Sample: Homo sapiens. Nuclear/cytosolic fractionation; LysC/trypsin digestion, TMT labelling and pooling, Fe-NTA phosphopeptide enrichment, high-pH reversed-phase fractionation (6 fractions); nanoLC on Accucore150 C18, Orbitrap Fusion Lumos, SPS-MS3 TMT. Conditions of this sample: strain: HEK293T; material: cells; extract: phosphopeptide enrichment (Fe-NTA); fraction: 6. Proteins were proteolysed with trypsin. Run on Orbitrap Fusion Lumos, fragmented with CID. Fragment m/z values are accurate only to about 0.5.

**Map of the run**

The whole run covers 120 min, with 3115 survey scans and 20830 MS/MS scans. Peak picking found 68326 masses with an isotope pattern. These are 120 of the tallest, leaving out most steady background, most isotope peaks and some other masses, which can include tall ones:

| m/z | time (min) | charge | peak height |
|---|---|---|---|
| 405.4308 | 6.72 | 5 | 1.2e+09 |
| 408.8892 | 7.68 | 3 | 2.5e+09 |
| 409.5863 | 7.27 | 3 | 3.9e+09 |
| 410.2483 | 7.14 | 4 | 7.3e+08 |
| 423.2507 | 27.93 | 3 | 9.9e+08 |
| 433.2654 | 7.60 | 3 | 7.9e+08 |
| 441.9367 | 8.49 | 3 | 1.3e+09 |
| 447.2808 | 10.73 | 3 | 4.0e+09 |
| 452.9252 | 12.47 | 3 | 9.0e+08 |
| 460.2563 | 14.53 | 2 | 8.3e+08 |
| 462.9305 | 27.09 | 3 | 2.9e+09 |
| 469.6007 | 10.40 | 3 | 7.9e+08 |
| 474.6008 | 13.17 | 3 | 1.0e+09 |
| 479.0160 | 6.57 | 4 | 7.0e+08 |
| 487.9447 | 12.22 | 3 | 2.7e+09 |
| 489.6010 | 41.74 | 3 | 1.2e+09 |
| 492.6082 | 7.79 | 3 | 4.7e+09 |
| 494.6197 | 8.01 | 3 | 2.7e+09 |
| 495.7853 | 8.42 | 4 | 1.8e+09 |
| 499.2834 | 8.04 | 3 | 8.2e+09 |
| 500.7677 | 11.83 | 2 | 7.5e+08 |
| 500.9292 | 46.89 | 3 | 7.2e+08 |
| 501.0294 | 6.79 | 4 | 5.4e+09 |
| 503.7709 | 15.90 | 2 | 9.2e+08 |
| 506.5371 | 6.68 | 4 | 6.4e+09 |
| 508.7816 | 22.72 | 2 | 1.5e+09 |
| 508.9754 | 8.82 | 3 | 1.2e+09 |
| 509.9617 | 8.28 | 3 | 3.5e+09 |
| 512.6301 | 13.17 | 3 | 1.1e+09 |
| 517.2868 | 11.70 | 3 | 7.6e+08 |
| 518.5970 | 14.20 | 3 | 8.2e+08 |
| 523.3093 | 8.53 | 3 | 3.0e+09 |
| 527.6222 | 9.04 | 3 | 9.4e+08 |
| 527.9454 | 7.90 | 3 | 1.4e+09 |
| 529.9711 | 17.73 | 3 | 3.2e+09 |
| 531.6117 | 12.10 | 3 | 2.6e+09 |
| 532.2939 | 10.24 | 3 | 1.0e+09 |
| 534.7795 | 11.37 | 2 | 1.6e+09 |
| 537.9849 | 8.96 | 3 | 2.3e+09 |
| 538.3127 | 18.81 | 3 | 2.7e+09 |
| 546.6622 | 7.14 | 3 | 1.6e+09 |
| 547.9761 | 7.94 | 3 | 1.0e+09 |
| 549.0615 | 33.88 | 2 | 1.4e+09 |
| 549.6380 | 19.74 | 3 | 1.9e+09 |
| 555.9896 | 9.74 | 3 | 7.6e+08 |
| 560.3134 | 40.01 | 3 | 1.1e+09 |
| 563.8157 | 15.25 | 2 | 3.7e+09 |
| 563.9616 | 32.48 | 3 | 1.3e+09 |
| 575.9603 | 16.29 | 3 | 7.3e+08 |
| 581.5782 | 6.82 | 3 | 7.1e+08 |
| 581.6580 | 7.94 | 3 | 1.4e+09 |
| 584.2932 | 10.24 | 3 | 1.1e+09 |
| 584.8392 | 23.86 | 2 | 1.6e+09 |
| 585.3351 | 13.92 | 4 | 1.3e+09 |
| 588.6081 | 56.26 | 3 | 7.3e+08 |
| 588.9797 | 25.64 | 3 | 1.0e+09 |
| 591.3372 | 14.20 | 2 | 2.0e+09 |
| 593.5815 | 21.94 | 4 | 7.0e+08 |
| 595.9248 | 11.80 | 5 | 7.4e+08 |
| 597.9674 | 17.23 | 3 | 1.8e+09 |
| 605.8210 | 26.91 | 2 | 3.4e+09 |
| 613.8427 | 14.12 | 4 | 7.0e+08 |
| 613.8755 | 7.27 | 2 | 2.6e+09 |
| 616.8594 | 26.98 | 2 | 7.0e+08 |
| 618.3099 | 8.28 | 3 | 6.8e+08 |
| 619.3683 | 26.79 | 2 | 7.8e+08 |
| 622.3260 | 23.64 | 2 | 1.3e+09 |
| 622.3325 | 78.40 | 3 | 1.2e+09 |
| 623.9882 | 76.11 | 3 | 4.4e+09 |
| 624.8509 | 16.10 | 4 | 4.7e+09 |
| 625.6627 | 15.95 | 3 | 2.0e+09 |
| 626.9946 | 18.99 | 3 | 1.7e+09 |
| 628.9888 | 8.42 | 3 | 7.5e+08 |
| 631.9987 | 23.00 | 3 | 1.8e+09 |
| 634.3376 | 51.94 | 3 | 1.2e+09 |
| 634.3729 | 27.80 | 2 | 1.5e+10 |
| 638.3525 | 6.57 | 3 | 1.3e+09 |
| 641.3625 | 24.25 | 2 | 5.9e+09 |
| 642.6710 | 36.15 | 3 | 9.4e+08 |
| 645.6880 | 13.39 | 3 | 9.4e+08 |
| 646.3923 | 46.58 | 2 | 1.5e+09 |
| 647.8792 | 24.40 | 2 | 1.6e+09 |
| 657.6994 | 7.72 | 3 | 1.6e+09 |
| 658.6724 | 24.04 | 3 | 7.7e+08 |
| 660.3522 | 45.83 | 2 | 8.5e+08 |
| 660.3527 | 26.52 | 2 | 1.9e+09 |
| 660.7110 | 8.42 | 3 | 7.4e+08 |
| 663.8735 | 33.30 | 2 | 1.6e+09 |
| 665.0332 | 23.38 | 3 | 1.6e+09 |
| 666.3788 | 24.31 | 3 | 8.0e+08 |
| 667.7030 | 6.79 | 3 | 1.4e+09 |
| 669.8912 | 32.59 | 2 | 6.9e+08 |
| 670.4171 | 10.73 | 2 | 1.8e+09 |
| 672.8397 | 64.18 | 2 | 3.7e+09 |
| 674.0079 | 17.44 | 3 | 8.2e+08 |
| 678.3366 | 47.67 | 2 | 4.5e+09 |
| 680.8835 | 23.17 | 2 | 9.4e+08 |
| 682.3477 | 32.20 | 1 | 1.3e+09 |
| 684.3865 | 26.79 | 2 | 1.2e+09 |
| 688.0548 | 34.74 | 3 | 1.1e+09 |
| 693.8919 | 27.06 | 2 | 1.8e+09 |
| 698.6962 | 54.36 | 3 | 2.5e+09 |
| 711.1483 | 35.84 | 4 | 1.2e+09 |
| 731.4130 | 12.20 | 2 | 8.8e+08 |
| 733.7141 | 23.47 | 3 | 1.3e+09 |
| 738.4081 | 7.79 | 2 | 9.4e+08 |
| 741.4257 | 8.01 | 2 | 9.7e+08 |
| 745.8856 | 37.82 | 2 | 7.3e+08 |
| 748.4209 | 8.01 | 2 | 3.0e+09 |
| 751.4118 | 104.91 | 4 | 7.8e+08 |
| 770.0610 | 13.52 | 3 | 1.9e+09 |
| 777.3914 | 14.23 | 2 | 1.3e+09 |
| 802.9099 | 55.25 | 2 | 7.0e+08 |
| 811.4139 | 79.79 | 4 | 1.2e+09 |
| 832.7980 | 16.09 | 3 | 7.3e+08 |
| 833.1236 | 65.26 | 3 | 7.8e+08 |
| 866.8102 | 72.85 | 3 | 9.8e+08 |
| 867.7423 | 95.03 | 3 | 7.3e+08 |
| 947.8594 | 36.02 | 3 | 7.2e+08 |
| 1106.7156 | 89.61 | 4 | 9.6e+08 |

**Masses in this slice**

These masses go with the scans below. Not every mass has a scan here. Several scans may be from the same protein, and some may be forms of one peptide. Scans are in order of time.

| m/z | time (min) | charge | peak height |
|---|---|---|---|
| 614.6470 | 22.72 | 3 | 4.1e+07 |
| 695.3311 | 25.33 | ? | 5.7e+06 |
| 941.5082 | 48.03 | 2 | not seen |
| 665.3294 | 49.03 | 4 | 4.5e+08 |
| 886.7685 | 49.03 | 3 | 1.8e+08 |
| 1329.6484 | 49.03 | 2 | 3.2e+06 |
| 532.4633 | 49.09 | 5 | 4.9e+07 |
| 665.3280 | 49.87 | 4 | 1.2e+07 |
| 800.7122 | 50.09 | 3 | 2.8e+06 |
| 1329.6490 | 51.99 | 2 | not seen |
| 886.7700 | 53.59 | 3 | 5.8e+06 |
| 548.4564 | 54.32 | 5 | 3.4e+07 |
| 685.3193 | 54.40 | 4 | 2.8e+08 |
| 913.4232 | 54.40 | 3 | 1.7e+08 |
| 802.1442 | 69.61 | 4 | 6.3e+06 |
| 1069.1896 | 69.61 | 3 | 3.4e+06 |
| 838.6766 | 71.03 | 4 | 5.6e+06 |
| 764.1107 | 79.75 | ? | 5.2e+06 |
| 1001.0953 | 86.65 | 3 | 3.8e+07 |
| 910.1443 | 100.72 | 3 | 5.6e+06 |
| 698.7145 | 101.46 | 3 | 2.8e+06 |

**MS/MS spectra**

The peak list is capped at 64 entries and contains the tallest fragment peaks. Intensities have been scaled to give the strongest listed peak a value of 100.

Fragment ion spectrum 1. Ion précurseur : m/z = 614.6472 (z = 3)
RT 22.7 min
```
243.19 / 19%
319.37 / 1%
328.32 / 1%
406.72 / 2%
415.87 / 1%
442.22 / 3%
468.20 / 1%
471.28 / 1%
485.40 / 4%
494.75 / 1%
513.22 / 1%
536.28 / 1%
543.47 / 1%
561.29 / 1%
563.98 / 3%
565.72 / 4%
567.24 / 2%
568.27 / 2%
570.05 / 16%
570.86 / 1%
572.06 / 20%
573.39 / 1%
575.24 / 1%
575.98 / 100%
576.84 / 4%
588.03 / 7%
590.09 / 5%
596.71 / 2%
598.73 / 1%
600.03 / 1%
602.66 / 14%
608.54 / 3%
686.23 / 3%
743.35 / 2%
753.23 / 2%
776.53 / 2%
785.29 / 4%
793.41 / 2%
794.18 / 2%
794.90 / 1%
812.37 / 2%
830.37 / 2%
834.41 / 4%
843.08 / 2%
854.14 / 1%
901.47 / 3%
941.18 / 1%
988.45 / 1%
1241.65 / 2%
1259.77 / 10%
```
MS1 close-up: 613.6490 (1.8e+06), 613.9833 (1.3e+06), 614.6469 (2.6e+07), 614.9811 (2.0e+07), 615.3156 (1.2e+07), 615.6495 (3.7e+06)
What each peak is: y4++ 243.19; y11-H2O++ or y11-NH3++ 570.05; b11-H3PO4+ 1259.77; b14++ 834.41; y4+ 485.40; b14-H3PO4++ 785.29; b7-H2O++ 442.22; b7+ 901.47; y5-H3PO4+ 568.27
Peptide matches:
#1 (+229.16)-LETLGSASTST(+79.97)PGRR (likely)
#2 (+229.16)-LETLGSASTS(+79.97)TPGRR (long shot)
#3 (+229.16)-LETLGSAST(+79.97)STPGRR (long shot)
From: Sororin (CDCA5, Q96FF9)

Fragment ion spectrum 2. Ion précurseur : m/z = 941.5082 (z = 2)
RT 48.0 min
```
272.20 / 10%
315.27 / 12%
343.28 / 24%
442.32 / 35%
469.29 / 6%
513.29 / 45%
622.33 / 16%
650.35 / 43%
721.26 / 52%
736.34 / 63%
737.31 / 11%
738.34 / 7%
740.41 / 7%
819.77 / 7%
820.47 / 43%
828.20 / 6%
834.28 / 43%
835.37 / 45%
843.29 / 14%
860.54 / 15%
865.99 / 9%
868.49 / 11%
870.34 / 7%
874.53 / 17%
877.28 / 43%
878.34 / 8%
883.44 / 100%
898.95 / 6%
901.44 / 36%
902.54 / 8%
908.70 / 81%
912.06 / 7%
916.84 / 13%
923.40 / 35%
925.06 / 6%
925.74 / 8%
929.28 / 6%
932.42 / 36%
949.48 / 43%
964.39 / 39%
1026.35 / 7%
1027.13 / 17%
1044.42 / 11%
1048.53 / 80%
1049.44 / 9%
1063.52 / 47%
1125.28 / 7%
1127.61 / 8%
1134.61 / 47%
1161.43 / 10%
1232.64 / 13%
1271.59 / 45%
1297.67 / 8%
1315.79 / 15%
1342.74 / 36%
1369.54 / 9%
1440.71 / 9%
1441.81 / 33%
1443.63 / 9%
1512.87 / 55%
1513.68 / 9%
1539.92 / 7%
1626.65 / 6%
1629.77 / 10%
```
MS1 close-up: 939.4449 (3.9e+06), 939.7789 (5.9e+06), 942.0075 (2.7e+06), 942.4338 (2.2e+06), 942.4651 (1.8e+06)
What each peak is: b8+ 1048.53; y7-H3PO4+ 736.34; b13-H3PO4+ 1512.87; y11-H3PO4+ 1134.61; y10-H3PO4+ 1063.52; y8-H3PO4+ 835.37; b3+ 513.29; y12-H3PO4+ 1271.59; y7+ 834.28; b4+ 650.35; b7+ 949.48; b6+ 820.47; y9-H3PO4+ 964.39; y13-H3PO4+ 1342.74; precursor-H2O++ 932.42; b2+ 442.32; y14-H3PO4+ 1441.81; b1+ 343.28; a4+ 622.33; b11+ 1315.79; y11+ 1232.64; a1+ 315.27; y6+ 737.31; y9-H2O+ 1044.42; y2+ 272.20; y10+ 1161.43; y13+ 1440.71; b8+ isotope 1049.44; y12+ 1369.54; b13-H3PO4+ isotope 1513.68; b9-H2O+ 1127.61; b11-H2O+ 1297.67; y4-H3PO4+ 469.29
Peptide matches:
#1 (+229.16)-IVAHAVEVPAVQS(+79.97)PR (near certain)
From: Sororin (CDCA5, Q96FF9)

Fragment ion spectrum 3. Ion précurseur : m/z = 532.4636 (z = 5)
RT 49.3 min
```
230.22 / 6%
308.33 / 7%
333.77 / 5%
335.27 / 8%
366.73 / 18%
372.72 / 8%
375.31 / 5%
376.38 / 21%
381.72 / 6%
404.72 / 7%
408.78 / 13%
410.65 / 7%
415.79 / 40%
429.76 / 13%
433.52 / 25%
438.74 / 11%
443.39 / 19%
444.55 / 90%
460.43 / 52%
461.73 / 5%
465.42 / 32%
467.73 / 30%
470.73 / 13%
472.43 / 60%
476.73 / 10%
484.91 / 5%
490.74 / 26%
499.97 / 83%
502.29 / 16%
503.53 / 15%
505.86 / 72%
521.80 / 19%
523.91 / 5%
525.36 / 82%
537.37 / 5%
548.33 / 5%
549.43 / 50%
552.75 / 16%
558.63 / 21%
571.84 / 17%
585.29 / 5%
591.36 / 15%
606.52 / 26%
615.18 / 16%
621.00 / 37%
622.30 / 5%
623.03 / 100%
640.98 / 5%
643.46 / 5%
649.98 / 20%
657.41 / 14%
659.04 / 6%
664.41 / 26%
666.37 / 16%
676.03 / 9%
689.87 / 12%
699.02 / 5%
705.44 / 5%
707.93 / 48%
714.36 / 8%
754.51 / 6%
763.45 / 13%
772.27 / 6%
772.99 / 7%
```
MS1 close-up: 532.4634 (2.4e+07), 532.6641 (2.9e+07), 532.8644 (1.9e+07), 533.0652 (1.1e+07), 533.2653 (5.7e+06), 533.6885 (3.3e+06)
What each peak is: b10++ 623.03; y6++ 444.55; y11+++ 472.43; y11++ 707.93; y9++ 621.00; b7++ 465.42; y10++ 664.41; y2+ 433.52; b9++ 558.63; y1+ 376.38; b11++ 666.37; b6++ 429.76; y4++ 335.27; b3++ 308.33; y11-H3PO4++ 659.04
Peptide matches:
#1 (+229.16)-HTFSGVASVESSS(+79.97)GEAFHVGK(+229.16) (very likely)
#2 (+229.16)-HTFSGVASVESS(+79.97)SGEAFHVGK(+229.16) (long shot)
From: Alpha-2-HS-glycoprotein (AHSG, P12763, Bos taurus), a common contaminant

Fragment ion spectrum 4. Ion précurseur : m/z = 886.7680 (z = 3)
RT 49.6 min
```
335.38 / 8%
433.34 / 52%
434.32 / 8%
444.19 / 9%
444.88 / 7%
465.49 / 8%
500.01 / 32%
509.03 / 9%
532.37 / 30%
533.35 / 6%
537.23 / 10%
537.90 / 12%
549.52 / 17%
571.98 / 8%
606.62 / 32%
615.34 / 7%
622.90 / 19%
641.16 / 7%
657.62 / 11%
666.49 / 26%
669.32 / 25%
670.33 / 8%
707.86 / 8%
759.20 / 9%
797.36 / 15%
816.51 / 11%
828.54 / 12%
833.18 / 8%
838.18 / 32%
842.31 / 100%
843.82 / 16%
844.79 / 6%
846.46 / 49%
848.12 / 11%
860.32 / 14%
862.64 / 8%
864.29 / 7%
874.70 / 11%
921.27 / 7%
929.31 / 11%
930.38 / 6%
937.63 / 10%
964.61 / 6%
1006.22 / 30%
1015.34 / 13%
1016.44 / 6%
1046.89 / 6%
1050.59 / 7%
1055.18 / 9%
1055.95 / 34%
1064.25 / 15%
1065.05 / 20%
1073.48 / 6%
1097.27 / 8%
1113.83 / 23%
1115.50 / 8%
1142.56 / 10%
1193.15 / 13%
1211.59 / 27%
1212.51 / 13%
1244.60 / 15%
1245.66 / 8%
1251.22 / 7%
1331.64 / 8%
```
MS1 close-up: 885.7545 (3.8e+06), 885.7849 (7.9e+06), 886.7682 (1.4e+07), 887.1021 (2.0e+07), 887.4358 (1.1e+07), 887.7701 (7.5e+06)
The same neutral mass as scan 3, at another charge and at about the same time. Shared peaks include that scan's b7++, b10++, b11++, y2+, y4++, y6++ and y11++.
What each peak is: y2+ 433.34; y3+ 532.37; b11++ 666.49; y4+ 669.32; b19++ 1113.83; b10++ 622.90; b18++ 1064.25; b10+ 1244.60; b18-H3PO4++ 1015.34; y5+ 816.51; b7+ 929.31; y8++ 537.23; b8++ or y7++ 509.03; b18-H2O++ 1055.18; y6++ 444.19; b10+ isotope 1245.66; b11+ 1331.64; y4+ isotope 670.33; b9+ 1115.50; b7++ 465.49; y4++ 335.38; y9-H3PO4++ 571.98; y11++ 707.86; y2+ isotope 434.32; y3+ isotope 533.35; b7+ isotope 930.38; y19-H3PO4++ 1046.89; y8+ 1073.48
Peptide matches:
#1 (+229.16)-HTFSGVASVESSS(+79.97)GEAFHVGK(+229.16) (likely)
#2 (+229.16)-HTFSGVASVESS(+79.97)SGEAFHVGK(+229.16) (long shot)
From: Alpha-2-HS-glycoprotein (AHSG, P12763, Bos taurus), a common contaminant

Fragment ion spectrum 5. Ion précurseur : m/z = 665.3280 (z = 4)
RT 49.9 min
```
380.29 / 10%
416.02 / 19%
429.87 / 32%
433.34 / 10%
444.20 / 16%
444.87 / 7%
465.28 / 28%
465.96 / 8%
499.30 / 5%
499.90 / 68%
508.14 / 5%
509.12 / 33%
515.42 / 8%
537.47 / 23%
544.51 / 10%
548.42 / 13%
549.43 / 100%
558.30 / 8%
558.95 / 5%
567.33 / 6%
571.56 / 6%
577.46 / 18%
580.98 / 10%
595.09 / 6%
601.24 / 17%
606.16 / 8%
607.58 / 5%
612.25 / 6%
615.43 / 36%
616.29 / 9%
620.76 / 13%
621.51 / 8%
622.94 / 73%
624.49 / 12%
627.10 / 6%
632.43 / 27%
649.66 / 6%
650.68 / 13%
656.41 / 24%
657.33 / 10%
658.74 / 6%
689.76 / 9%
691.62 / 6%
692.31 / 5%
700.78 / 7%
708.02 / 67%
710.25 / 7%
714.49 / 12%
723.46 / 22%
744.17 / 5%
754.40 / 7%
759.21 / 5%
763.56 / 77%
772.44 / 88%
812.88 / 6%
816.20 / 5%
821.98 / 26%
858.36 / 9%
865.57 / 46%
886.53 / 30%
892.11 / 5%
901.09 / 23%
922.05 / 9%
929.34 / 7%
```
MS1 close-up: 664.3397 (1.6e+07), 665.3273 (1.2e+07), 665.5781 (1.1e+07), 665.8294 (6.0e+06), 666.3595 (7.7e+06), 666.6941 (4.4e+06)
What each peak is: y12++ 772.44; b10++ 622.94; y11++ 708.02; y14++ 865.57; b3+ 615.43; b8++ or y7++ 509.12; b6++ 429.87; b15++ 886.53; b7++ 465.28; b14++ or y13++ 821.98; y15++ 901.09; y8++ 537.47; y12-H3PO4++ 723.46; y14+++ 577.46; y15+++ 601.24; y10++ 624.49; y9++ 580.98; b5++ 380.29; y2+ 433.34; b6+ 858.36; b3+ isotope 616.29; b16++ 922.05; y12+++ or y3-NH3+ 515.42; b12-H3PO4++ 700.78
Peptide matches:
#1 (+229.16)-HTFSGVASVES(+79.97)SSGEAFHVGK(+229.16) (toss-up)
#2 (+229.16)-HTFSGVASVESSS(+79.97)GEAFHVGK(+229.16) (long shot)
#3 (+229.16)-HTFSGVASVESS(+79.97)SGEAFHVGK(+229.16) (long shot)
#4 (+229.16)-HTFSGVAS(+79.97)VESSSGEAFHVGK(+229.16) (long shot)
From: Alpha-2-HS-glycoprotein (AHSG, P12763, Bos taurus), a common contaminant

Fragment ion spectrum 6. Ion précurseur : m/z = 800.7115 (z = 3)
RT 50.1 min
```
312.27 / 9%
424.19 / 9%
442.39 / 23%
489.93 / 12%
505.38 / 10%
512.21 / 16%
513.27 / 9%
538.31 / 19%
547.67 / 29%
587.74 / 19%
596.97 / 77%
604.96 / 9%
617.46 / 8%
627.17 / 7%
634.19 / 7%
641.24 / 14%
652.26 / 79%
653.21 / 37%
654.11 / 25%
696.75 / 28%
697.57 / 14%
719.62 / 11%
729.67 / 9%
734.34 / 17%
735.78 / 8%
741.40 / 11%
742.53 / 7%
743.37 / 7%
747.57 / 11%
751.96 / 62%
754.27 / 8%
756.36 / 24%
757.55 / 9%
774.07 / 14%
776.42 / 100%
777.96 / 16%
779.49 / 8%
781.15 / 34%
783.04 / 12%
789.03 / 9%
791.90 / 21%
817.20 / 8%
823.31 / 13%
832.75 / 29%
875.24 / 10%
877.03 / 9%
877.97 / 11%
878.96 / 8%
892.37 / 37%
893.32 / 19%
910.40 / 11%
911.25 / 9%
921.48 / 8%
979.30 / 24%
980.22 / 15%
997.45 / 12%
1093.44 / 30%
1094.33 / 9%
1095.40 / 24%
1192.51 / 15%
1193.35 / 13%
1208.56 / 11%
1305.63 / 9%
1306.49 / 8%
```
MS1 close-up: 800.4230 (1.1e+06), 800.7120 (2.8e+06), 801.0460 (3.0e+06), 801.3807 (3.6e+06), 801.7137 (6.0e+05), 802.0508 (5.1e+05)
What each peak is: b4+ 652.26; b9++ 596.97; b4+ isotope 653.21; b8+ 1093.44; b11++ 696.75; y9+ 1095.40; b9-H2O++ 587.74; y4+ 512.21; b9+ 1192.51; y5+ 641.24; y7-H3PO4+ 823.31; b9+ isotope 1193.35; y8-H3PO4+ 910.40; y10+ 1208.56; y10++ 604.96; b10+ 1305.63; b8+ isotope 1094.33; b10+ isotope 1306.49; y6+ 754.27; y7+ 921.48; b4-H2O+ 634.19
Peptide matches:
#1 (+229.16)-SSTFPQTDVLSSS(+79.97)LEAEHR (likely)
#2 (+229.16)-SSTFPQTDVLSS(+79.97)SLEAEHR (long shot)
From: Vasculin (GPBP1, Q86WP2)

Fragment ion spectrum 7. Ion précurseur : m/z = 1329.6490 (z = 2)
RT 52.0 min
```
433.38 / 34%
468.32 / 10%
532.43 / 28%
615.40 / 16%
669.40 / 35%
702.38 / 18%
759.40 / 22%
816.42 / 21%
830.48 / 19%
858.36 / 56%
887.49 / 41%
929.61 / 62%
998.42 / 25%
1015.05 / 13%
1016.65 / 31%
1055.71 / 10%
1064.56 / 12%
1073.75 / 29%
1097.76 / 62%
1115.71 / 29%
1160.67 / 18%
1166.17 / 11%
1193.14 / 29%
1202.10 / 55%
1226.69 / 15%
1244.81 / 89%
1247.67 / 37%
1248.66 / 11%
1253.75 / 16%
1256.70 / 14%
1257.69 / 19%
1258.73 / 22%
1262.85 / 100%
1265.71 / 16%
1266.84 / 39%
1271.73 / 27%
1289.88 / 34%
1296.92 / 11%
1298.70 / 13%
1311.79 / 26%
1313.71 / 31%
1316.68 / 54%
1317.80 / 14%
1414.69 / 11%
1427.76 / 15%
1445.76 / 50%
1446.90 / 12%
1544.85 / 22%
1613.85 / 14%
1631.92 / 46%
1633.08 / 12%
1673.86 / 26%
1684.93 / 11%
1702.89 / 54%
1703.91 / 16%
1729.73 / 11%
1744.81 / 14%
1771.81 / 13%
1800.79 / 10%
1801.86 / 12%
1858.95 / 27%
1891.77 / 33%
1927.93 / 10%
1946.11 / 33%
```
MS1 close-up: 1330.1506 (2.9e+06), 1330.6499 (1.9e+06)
What each peak is: b10+ 1244.81; b7+ 929.61; y20-H3PO4++ or b9-H2O+ 1097.76; b6+ 858.36; y15-H3PO4+ 1702.89; y11-H3PO4+ 1316.68; y12-H3PO4+ 1445.76; y14-H3PO4+ 1631.92; y6+ 887.49; y10+ 1247.67; y4+ 669.40; y2+ 433.38; y18-H3PO4+ 1946.11; y7+ or b8+ 1016.65; b11-H3PO4+ 1313.71; y8+ 1073.75; b9+ 1115.71; y3+ 532.43; y17-H3PO4+ 1858.95; b15-H3PO4+ 1673.86; b5+ 759.40; b14-H3PO4+ or y13-H3PO4+ 1544.85; y5+ or y14-H3PO4++ 816.42; a6+ 830.48; y9+ 1160.67; b4+ 702.38; b3+ 615.40; y15-H3PO4+ isotope 1703.91; b10-H2O+ 1226.69; y11-H3PO4+ isotope 1317.80; b16-H3PO4+ 1744.81; b18-H3PO4++ 1015.05; b15+ 1771.81; y16-H3PO4+ 1801.86; y12-H3PO4+ isotope 1446.90; y14-H3PO4+ isotope 1633.08; y10+ isotope 1248.66; y14+ 1729.73; y11+ 1414.69; b2+ 468.32; y15+ 1800.79; y8-H2O+ 1055.71
Peptide matches:
#1 (+229.16)-HTFSGVASVES(+79.97)SSGEAFHVGK(+229.16) (toss-up)
#2 (+229.16)-HTFSGVASVESS(+79.97)SGEAFHVGK(+229.16) (long shot)
From: Alpha-2-HS-glycoprotein (AHSG, P12763, Bos taurus), a common contaminant

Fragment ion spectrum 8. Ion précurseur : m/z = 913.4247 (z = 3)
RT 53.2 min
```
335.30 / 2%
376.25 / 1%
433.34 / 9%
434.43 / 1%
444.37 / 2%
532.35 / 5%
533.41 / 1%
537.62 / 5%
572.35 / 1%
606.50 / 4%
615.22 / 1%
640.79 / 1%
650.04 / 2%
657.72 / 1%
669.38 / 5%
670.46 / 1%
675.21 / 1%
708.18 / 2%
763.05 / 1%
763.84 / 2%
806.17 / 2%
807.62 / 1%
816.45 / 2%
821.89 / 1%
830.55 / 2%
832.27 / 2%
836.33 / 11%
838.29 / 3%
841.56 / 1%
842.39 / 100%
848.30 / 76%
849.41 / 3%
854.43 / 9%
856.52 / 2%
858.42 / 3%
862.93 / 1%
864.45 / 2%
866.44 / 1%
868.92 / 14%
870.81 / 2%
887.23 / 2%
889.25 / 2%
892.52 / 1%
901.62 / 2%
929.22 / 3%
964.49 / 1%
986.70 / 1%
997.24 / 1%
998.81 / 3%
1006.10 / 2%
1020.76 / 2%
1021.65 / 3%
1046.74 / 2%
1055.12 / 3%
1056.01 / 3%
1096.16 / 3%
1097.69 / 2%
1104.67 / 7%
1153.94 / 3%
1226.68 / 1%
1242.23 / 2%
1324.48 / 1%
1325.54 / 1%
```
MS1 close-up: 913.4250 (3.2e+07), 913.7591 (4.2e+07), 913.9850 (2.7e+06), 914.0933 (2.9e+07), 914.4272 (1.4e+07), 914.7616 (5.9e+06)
What each peak is: y2+ 433.34; b19-H3PO4++ 1104.67; y3+ 532.35; y4+ 669.38; b18-H3PO4++ 1055.12; b6+ 858.42; y5+ 816.45; b9-H3PO4+ 1097.69; y14-H3PO4++ 856.52; y6++ 444.37; y4+ isotope 670.46; y3+ isotope 533.41; y2+ isotope 434.43; b10-H3PO4+ 1226.68
Peptide matches:
#1 (+229.16)-HTFSGVAS(+79.97)VESSS(+79.97)GEAFHVGK(+229.16) (long shot)
#2 (+229.16)-HTFSGVAS(+79.97)VES(+79.97)SSGEAFHVGK(+229.16) (long shot)
#3 (+229.16)-HTFSGVAS(+79.97)VESS(+79.97)SGEAFHVGK(+229.16) (long shot)
From: Alpha-2-HS-glycoprotein (AHSG, P12763, Bos taurus), a common contaminant, if the peptide is right

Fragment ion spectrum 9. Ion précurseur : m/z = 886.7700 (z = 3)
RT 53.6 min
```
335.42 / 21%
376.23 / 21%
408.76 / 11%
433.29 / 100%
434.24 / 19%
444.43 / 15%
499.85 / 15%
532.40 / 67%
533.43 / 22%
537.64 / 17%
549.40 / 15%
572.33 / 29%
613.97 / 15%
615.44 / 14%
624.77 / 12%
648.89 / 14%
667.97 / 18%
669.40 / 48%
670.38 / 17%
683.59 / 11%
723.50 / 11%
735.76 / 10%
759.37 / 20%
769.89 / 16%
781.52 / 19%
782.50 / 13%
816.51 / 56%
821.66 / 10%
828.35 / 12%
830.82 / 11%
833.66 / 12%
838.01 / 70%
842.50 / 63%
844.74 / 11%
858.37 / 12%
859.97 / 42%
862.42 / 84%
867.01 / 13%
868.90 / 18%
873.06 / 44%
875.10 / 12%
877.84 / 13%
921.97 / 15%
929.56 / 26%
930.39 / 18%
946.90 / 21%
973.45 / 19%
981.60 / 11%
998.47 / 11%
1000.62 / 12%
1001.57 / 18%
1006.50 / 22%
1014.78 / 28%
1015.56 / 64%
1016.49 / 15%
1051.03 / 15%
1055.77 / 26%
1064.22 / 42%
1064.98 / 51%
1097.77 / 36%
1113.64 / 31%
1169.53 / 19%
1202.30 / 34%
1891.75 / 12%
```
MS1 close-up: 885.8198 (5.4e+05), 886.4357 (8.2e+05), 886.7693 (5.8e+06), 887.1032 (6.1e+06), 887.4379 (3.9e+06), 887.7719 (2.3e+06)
The same neutral mass as scan 3, at another charge, but 4 min later. A modification may sit on another residue here, which would move the fragments between the two sites. The peaks in common include scan 3's y1+, y2+, y4++ and y6++.
What each peak is: y2+ 433.29; y3+ 532.40; y5+ 816.51; b19-H3PO4++ 1064.98; y4+ 669.40; b16-H3PO4++ 873.06; b18++ 1064.22; y20-H3PO4++ 1097.77; b19++ 1113.64; b7+ 929.56; y3+ isotope 533.43; y1+ 376.23; b17-H3PO4++ 946.90; y4++ 335.42; b5+ 759.37; y2+ isotope 434.24; y18-H3PO4++ 973.45; b7+ isotope 930.39; y11++ 667.97; y4+ isotope 670.38; b9-H3PO4++ 549.40; b10-H3PO4++ 613.97; b8-H3PO4++ 499.85; b16++ 921.97; y6++ 444.43; b3+ or y10-H2O++ 615.44; y10++ 624.77; b6+ 858.37; y5++ 408.76; b8-H3PO4+ or y7-H2O+ 998.47; y12-H2O++ 723.50
Peptide matches:
#1 (+229.16)-HTFSGVAS(+79.97)VESSSGEAFHVGK(+229.16) (very likely)
From: Alpha-2-HS-glycoprotein (AHSG, P12763, Bos taurus), a common contaminant

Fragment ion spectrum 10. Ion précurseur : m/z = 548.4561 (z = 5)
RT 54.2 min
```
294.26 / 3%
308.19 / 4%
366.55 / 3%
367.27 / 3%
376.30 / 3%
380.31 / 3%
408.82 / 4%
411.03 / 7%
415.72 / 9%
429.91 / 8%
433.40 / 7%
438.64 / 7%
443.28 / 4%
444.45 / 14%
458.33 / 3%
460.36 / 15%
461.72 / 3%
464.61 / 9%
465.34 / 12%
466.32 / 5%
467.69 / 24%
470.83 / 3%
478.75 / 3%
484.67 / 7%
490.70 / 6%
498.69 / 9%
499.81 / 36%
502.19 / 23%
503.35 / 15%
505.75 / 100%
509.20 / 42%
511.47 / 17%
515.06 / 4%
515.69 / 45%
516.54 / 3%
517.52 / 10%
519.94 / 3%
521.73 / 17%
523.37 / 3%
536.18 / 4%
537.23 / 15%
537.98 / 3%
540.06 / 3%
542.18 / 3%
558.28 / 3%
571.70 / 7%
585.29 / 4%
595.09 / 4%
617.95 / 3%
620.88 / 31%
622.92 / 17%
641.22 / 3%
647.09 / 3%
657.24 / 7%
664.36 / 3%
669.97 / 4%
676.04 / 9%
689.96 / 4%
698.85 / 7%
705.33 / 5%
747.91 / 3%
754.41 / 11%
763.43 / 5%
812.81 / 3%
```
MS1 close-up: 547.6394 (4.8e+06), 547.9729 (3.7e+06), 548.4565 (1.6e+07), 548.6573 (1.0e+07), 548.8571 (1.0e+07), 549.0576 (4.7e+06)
Against scan 9, the neutral mass is about 79.96 Da heavier. Recurring here: scan 9's y1+, y2+ and y6++.
What each peak is: y9++ 620.88; b10++ 622.92; y8++ 537.23; y6++ 444.45; b7++ 465.34; b6++ 429.91; y2+ 433.40; b1+ 367.27; y1+ 376.30
Peptide matches:
#1 (+229.16)-HTFSGVASVES(+79.97)SS(+79.97)GEAFHVGK(+229.16) (toss-up)
#2 (+229.16)-HTFSGVASVES(+79.97)S(+79.97)SGEAFHVGK(+229.16) (long shot)
#3 (+229.16)-HTFSGVASVESS(+79.97)S(+79.97)GEAFHVGK(+229.16) (long shot)
From: Alpha-2-HS-glycoprotein (AHSG, P12763, Bos taurus), a common contaminant

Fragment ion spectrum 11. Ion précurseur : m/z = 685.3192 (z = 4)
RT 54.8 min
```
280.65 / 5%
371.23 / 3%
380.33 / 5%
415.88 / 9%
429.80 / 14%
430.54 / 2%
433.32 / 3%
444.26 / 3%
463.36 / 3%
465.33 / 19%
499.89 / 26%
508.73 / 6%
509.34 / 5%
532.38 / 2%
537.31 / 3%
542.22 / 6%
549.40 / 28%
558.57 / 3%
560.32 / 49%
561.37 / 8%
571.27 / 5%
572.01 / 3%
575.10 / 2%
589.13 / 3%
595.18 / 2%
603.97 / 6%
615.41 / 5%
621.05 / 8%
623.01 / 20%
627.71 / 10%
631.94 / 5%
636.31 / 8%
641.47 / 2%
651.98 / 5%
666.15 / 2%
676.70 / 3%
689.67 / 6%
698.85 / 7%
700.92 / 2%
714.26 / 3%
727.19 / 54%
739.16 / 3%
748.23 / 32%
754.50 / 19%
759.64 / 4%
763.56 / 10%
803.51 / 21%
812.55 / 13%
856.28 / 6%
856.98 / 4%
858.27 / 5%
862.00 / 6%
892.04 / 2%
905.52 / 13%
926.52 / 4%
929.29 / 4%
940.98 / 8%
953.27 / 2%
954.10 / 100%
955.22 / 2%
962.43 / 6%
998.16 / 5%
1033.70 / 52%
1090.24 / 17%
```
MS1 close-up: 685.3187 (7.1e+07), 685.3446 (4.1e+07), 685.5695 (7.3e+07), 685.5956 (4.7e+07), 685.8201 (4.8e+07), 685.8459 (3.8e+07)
Against scan 3, the neutral mass is about 79.97 Da heavier. Shared peaks include that scan's b6++, b7++, b10++, y2+ and y9++. Moved by the same mass, divided by the ion's charge: scan 3's y11++ to 748.23.
What each peak is: y11++ 748.23; b8-H2O++ or y7-H2O++ 499.89; y12-H2O++ 803.51; b10++ 623.01; b7++ 465.33; b6++ 429.80; y14++ 905.52; y12++ 812.55; y12-H3PO4++ or b19-H2O+++ 763.56; y15+++ 627.71; y9++ 621.05; y15++ 940.98; y11-H3PO4++ 698.85; b3+ 615.41; b15++ 926.52; y2+ 433.32; y15-H3PO4++ 892.04; b12-H3PO4++ 700.92; y3+ 532.38
Peptide matches:
#1 (+229.16)-HTFSGVASVESS(+79.97)S(+79.97)GEAFHVGK(+229.16) (likely)
#2 (+229.16)-HTFSGVASVES(+79.97)SS(+79.97)GEAFHVGK(+229.16) (long shot)
From: Alpha-2-HS-glycoprotein (AHSG, P12763, Bos taurus), a common contaminant

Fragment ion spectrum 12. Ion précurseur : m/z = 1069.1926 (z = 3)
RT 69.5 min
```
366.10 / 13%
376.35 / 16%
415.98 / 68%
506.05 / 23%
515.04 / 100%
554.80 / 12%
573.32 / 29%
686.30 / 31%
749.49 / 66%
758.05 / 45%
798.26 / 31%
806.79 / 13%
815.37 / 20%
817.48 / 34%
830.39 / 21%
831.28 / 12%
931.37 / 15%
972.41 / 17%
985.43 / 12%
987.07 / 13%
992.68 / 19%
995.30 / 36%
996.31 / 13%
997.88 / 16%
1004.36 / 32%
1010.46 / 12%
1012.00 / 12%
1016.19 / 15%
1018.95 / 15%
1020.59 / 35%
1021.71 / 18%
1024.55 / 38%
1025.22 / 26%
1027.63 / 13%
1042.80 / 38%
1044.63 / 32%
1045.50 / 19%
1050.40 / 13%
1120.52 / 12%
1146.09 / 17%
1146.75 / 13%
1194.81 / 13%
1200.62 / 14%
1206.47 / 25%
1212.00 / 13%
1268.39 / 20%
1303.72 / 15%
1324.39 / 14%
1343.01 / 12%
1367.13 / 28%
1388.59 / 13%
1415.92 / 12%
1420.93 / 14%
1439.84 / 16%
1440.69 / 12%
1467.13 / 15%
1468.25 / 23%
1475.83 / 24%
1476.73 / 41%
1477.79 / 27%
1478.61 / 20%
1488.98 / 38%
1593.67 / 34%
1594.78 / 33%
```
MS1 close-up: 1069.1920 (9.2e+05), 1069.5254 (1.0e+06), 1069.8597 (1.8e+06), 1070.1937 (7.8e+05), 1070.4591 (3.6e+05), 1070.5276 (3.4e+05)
What each peak is: y5-H3PO4++ 515.04; y3++ 415.98; y9-H3PO4++ 758.05; y13-H3PO4++ 995.30; b5+ 817.48; b12+ 1593.67; b12+ isotope 1594.78; b4+ 686.30; b3+ 573.32; y3+ 830.39; y10-H3PO4++ 815.37; y16-H3PO4++ 1146.09; y1+ 376.35; b6+ 931.37; b9-H2O+ 1200.62; y16++ 1194.81; b20++ 1415.92; y12-H2O++ 985.43; y3+ isotope 831.28
Peptide matches:
#1 (+229.16)-TIELMNTSVMEDQNEDES(+79.97)PK(+229.16)K(+229.16) (near certain)
From: Isoform B of F-box/WD repeat-containing protein 11 (FBXW11, Q9UKB1-3)

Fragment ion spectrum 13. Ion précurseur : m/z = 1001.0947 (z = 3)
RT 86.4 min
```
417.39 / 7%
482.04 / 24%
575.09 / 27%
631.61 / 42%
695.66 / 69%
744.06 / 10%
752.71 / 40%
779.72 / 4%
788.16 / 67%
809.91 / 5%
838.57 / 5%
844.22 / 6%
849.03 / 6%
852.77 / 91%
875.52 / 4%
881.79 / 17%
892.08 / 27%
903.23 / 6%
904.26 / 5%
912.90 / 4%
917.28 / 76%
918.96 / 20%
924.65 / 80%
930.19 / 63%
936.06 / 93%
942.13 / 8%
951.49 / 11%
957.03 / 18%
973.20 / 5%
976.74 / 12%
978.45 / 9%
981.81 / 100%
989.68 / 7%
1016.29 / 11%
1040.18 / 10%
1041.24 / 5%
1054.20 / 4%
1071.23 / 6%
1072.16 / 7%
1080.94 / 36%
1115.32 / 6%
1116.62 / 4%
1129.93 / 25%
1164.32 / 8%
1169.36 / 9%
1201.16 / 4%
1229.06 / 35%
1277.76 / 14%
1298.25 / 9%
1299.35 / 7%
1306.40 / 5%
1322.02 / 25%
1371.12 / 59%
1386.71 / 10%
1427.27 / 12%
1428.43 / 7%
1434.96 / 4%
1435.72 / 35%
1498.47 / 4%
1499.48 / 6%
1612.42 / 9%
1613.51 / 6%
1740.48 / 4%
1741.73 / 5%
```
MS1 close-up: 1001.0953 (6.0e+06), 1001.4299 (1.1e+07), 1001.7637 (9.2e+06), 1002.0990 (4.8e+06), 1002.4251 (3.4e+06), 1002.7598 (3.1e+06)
What each peak is: b12++ 981.81; b10++ 852.77; b11++ 917.28; b7++ 695.66; b9++ 788.16; b6++ 631.61; b8++ 752.71; b14-H3PO4++ 1080.94; b16-H3PO4++ 1229.06; b5++ 575.09; b14++ 1129.93; b18-H3PO4++ 1322.02; b4++ 482.04; b16++ 1277.76; y11+ 1427.27; b13-H3PO4++ 1016.29; y8+ 1040.18; y6+ 744.06; y13+ 1612.42; y9+ 1169.36; y10+ 1298.25; b15-H3PO4++ 1164.32; y8-H3PO4+ 942.13; y10+ isotope 1299.35; b3++ 417.39; y11+ isotope 1428.43; y13+ isotope 1613.51; y9-H3PO4+ 1071.23; y8+ isotope 1041.24; b17++ 1306.40; y14+ 1740.48; y12+ 1498.47
Peptide matches:
#1 (+229.16)-K(+229.16)FVEWLQNAEEES(+79.97)ES(+79.97)EGEEN (near certain)
From: eIF5-mimic protein 1 (BZW2, Q9Y6E2)

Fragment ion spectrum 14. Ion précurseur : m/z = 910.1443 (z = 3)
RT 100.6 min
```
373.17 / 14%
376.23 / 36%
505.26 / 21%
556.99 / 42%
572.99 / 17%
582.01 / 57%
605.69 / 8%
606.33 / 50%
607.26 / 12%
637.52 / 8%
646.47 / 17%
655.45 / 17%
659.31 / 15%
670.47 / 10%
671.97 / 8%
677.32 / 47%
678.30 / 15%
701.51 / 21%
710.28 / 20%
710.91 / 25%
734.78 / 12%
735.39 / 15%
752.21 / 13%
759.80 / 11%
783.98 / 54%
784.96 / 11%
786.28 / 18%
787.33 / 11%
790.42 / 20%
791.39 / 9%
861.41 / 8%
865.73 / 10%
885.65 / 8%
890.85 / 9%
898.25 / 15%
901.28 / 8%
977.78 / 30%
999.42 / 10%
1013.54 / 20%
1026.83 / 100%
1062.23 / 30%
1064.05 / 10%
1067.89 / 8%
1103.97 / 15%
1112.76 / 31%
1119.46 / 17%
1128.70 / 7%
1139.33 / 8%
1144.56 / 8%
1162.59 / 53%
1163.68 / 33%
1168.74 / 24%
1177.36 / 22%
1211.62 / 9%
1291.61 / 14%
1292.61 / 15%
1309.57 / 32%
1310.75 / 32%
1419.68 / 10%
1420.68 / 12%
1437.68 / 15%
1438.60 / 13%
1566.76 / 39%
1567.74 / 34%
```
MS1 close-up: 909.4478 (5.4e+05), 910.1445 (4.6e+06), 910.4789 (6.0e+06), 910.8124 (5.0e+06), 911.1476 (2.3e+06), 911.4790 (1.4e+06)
What each peak is: b17++ 1026.83; y8++ 582.01; b13++ 783.98; y8+ 1162.59; y3+ 606.33; y4+ 677.32; b10-H3PO4++ 556.99; b13+ 1566.76; y1+ 376.23; b13+ isotope 1567.74; y8+ isotope 1163.68; b11+ 1309.57; b11+ isotope 1310.75; b19++ 1112.76; b18++ 1062.23; b17-H3PO4++ 977.78; b20++ 1177.36; y2+ 505.26; y10-H2O++ 701.51; y5+ 790.42; y10++ or b12-H2O++ 710.28; b6+ 786.28; b11++ 655.45; y9++ or b11-H2O++ 646.47; y4-H2O+ 659.31; b12+ 1437.68; y4+ isotope 678.30; y9+ 1291.61; b12+ isotope 1438.60; b13-H3PO4++ 734.78; y3+ isotope 607.26; b6+ isotope 787.33; y11++ 759.80; b12-H3PO4++ 670.47; y10+ 1419.68; b19-H3PO4++ 1064.05; b9-H3PO4+ 999.42; y5+ isotope 791.39; b11-H3PO4+ 1211.62; b10++ 605.69; y8-H2O+ 1144.56; y9-H2O++ 637.52
Peptide matches:
#1 (+229.16)-SVAEGLS(+79.97)GSLVQEPFQLATEK(+229.16) (toss-up)
#2 (+229.16)-SVAEGLSGS(+79.97)LVQEPFQLATEK(+229.16) (long shot)
#3 (+229.16)-S(+79.97)VAEGLSGSLVQEPFQLATEK(+229.16) (long shot)
From: Targeting protein for Xklp2 (TPX2, Q9ULW0)

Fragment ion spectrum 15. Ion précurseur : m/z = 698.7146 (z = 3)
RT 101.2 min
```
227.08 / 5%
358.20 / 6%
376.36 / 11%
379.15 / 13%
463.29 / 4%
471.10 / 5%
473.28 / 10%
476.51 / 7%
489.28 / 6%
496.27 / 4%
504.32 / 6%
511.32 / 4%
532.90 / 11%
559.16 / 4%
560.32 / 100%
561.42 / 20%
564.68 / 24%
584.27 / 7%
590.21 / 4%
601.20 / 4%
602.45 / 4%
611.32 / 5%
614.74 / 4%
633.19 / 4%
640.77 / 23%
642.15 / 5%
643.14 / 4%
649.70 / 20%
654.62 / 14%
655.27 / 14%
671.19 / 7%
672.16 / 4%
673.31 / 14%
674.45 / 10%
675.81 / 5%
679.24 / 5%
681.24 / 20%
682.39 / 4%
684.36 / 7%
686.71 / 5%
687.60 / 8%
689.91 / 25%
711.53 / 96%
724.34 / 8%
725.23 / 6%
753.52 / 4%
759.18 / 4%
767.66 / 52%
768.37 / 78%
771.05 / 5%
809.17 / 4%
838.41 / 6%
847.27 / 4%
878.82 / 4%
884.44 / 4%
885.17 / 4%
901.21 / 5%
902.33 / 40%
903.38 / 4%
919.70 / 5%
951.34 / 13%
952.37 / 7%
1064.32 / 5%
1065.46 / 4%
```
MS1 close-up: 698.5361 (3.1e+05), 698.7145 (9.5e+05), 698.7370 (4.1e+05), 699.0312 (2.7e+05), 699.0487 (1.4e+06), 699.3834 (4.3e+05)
What each peak is: y3+ 560.32; b10++ 711.53; b12-H3PO4++ or b11++ 767.66; y3+ isotope 561.42; y4+ 673.31; b9++ 654.62; b6+ 951.34; b7++ 532.90; y1+ 376.36; b6+ isotope 952.37; b5+ 838.41; y1-H2O+ 358.20; b3+ 642.15; y2+ 463.29
Peptide matches:
#1 (+229.16)-C(+57.02)AT(+79.97)PVIIDEILPSK(+229.16) (near certain)
From: Targeting protein for Xklp2 (TPX2, Q9ULW0)

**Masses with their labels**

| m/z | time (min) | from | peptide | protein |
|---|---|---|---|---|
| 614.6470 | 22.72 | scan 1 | (+229.16)-LETLGSASTST(+79.97)PGRR (site uncertain) | CDCA5 |
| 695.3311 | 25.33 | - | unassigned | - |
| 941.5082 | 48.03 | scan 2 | (+229.16)-IVAHAVEVPAVQS(+79.97)PR | CDCA5 |
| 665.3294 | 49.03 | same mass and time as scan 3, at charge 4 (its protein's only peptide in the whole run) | (+229.16)-HTFSGVASVESSS(+79.97)GEAFHVGK(+229.16) (site uncertain) | AHSG of Bos taurus, a contaminant (rests on one peptide) |
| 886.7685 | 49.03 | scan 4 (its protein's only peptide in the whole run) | (+229.16)-HTFSGVASVESSS(+79.97)GEAFHVGK(+229.16) (site uncertain) | AHSG of Bos taurus, a contaminant (rests on one peptide) |
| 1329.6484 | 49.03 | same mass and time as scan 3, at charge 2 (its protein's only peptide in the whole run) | (+229.16)-HTFSGVASVESSS(+79.97)GEAFHVGK(+229.16) (site uncertain) | AHSG of Bos taurus, a contaminant (rests on one peptide) |
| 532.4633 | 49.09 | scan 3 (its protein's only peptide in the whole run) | (+229.16)-HTFSGVASVESSS(+79.97)GEAFHVGK(+229.16) (site uncertain) | AHSG of Bos taurus, a contaminant (rests on one peptide) |
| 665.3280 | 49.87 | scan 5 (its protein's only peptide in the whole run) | (+229.16)-HTFSGVASVES(+79.97)SSGEAFHVGK(+229.16) (site uncertain) | AHSG of Bos taurus, a contaminant (rests on one peptide) |
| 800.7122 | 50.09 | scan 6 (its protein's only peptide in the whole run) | (+229.16)-SSTFPQTDVLSSS(+79.97)LEAEHR (site uncertain) | GPBP1 (rests on one peptide) |
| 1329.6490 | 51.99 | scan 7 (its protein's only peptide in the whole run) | (+229.16)-HTFSGVASVES(+79.97)SSGEAFHVGK(+229.16) (site uncertain) | AHSG of Bos taurus, a contaminant (rests on one peptide) |
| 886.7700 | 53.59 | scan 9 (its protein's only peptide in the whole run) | (+229.16)-HTFSGVAS(+79.97)VESSSGEAFHVGK(+229.16) | AHSG of Bos taurus, a contaminant (rests on one peptide) |
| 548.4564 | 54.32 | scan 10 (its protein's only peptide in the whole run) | (+229.16)-HTFSGVASVES(+79.97)SS(+79.97)GEAFHVGK(+229.16) (site uncertain) | AHSG of Bos taurus, a contaminant (rests on one peptide) |
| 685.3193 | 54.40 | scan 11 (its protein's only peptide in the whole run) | (+229.16)-HTFSGVASVESS(+79.97)S(+79.97)GEAFHVGK(+229.16) (site uncertain) | AHSG of Bos taurus, a contaminant (rests on one peptide) |
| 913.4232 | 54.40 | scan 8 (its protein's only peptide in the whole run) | (+229.16)-HTFSGVAS(+79.97)VESSS(+79.97)GEAFHVGK(+229.16) (only a guess) | AHSG of Bos taurus, a contaminant, if the peptide is right (rests on one peptide) |
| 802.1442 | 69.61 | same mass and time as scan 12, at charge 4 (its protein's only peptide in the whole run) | (+229.16)-TIELMNTSVMEDQNEDES(+79.97)PK(+229.16)K(+229.16) | FBXW11 (rests on one peptide) |
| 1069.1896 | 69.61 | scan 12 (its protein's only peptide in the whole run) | (+229.16)-TIELMNTSVMEDQNEDES(+79.97)PK(+229.16)K(+229.16) | FBXW11 (rests on one peptide) |
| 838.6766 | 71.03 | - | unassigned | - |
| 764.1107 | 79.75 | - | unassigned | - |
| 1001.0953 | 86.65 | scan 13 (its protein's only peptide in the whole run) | (+229.16)-K(+229.16)FVEWLQNAEEES(+79.97)ES(+79.97)EGEEN | BZW2 (rests on one peptide) |
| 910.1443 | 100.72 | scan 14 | (+229.16)-SVAEGLS(+79.97)GSLVQEPFQLATEK(+229.16) (site uncertain) | TPX2 |
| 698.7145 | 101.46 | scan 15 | (+229.16)-C(+57.02)AT(+79.97)PVIIDEILPSK(+229.16) | TPX2 |

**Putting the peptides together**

- Scans 1 and 2: 2 peptides of Sororin (CDCA5, Q96FF9). These scans cover residues 63-77 and 149-163 of its 252 residues.
- Scans 14 and 15: 2 peptides of Targeting protein for Xklp2 (TPX2, Q9ULW0). These scans cover residues 145-158 and 646-666 of its 747 residues.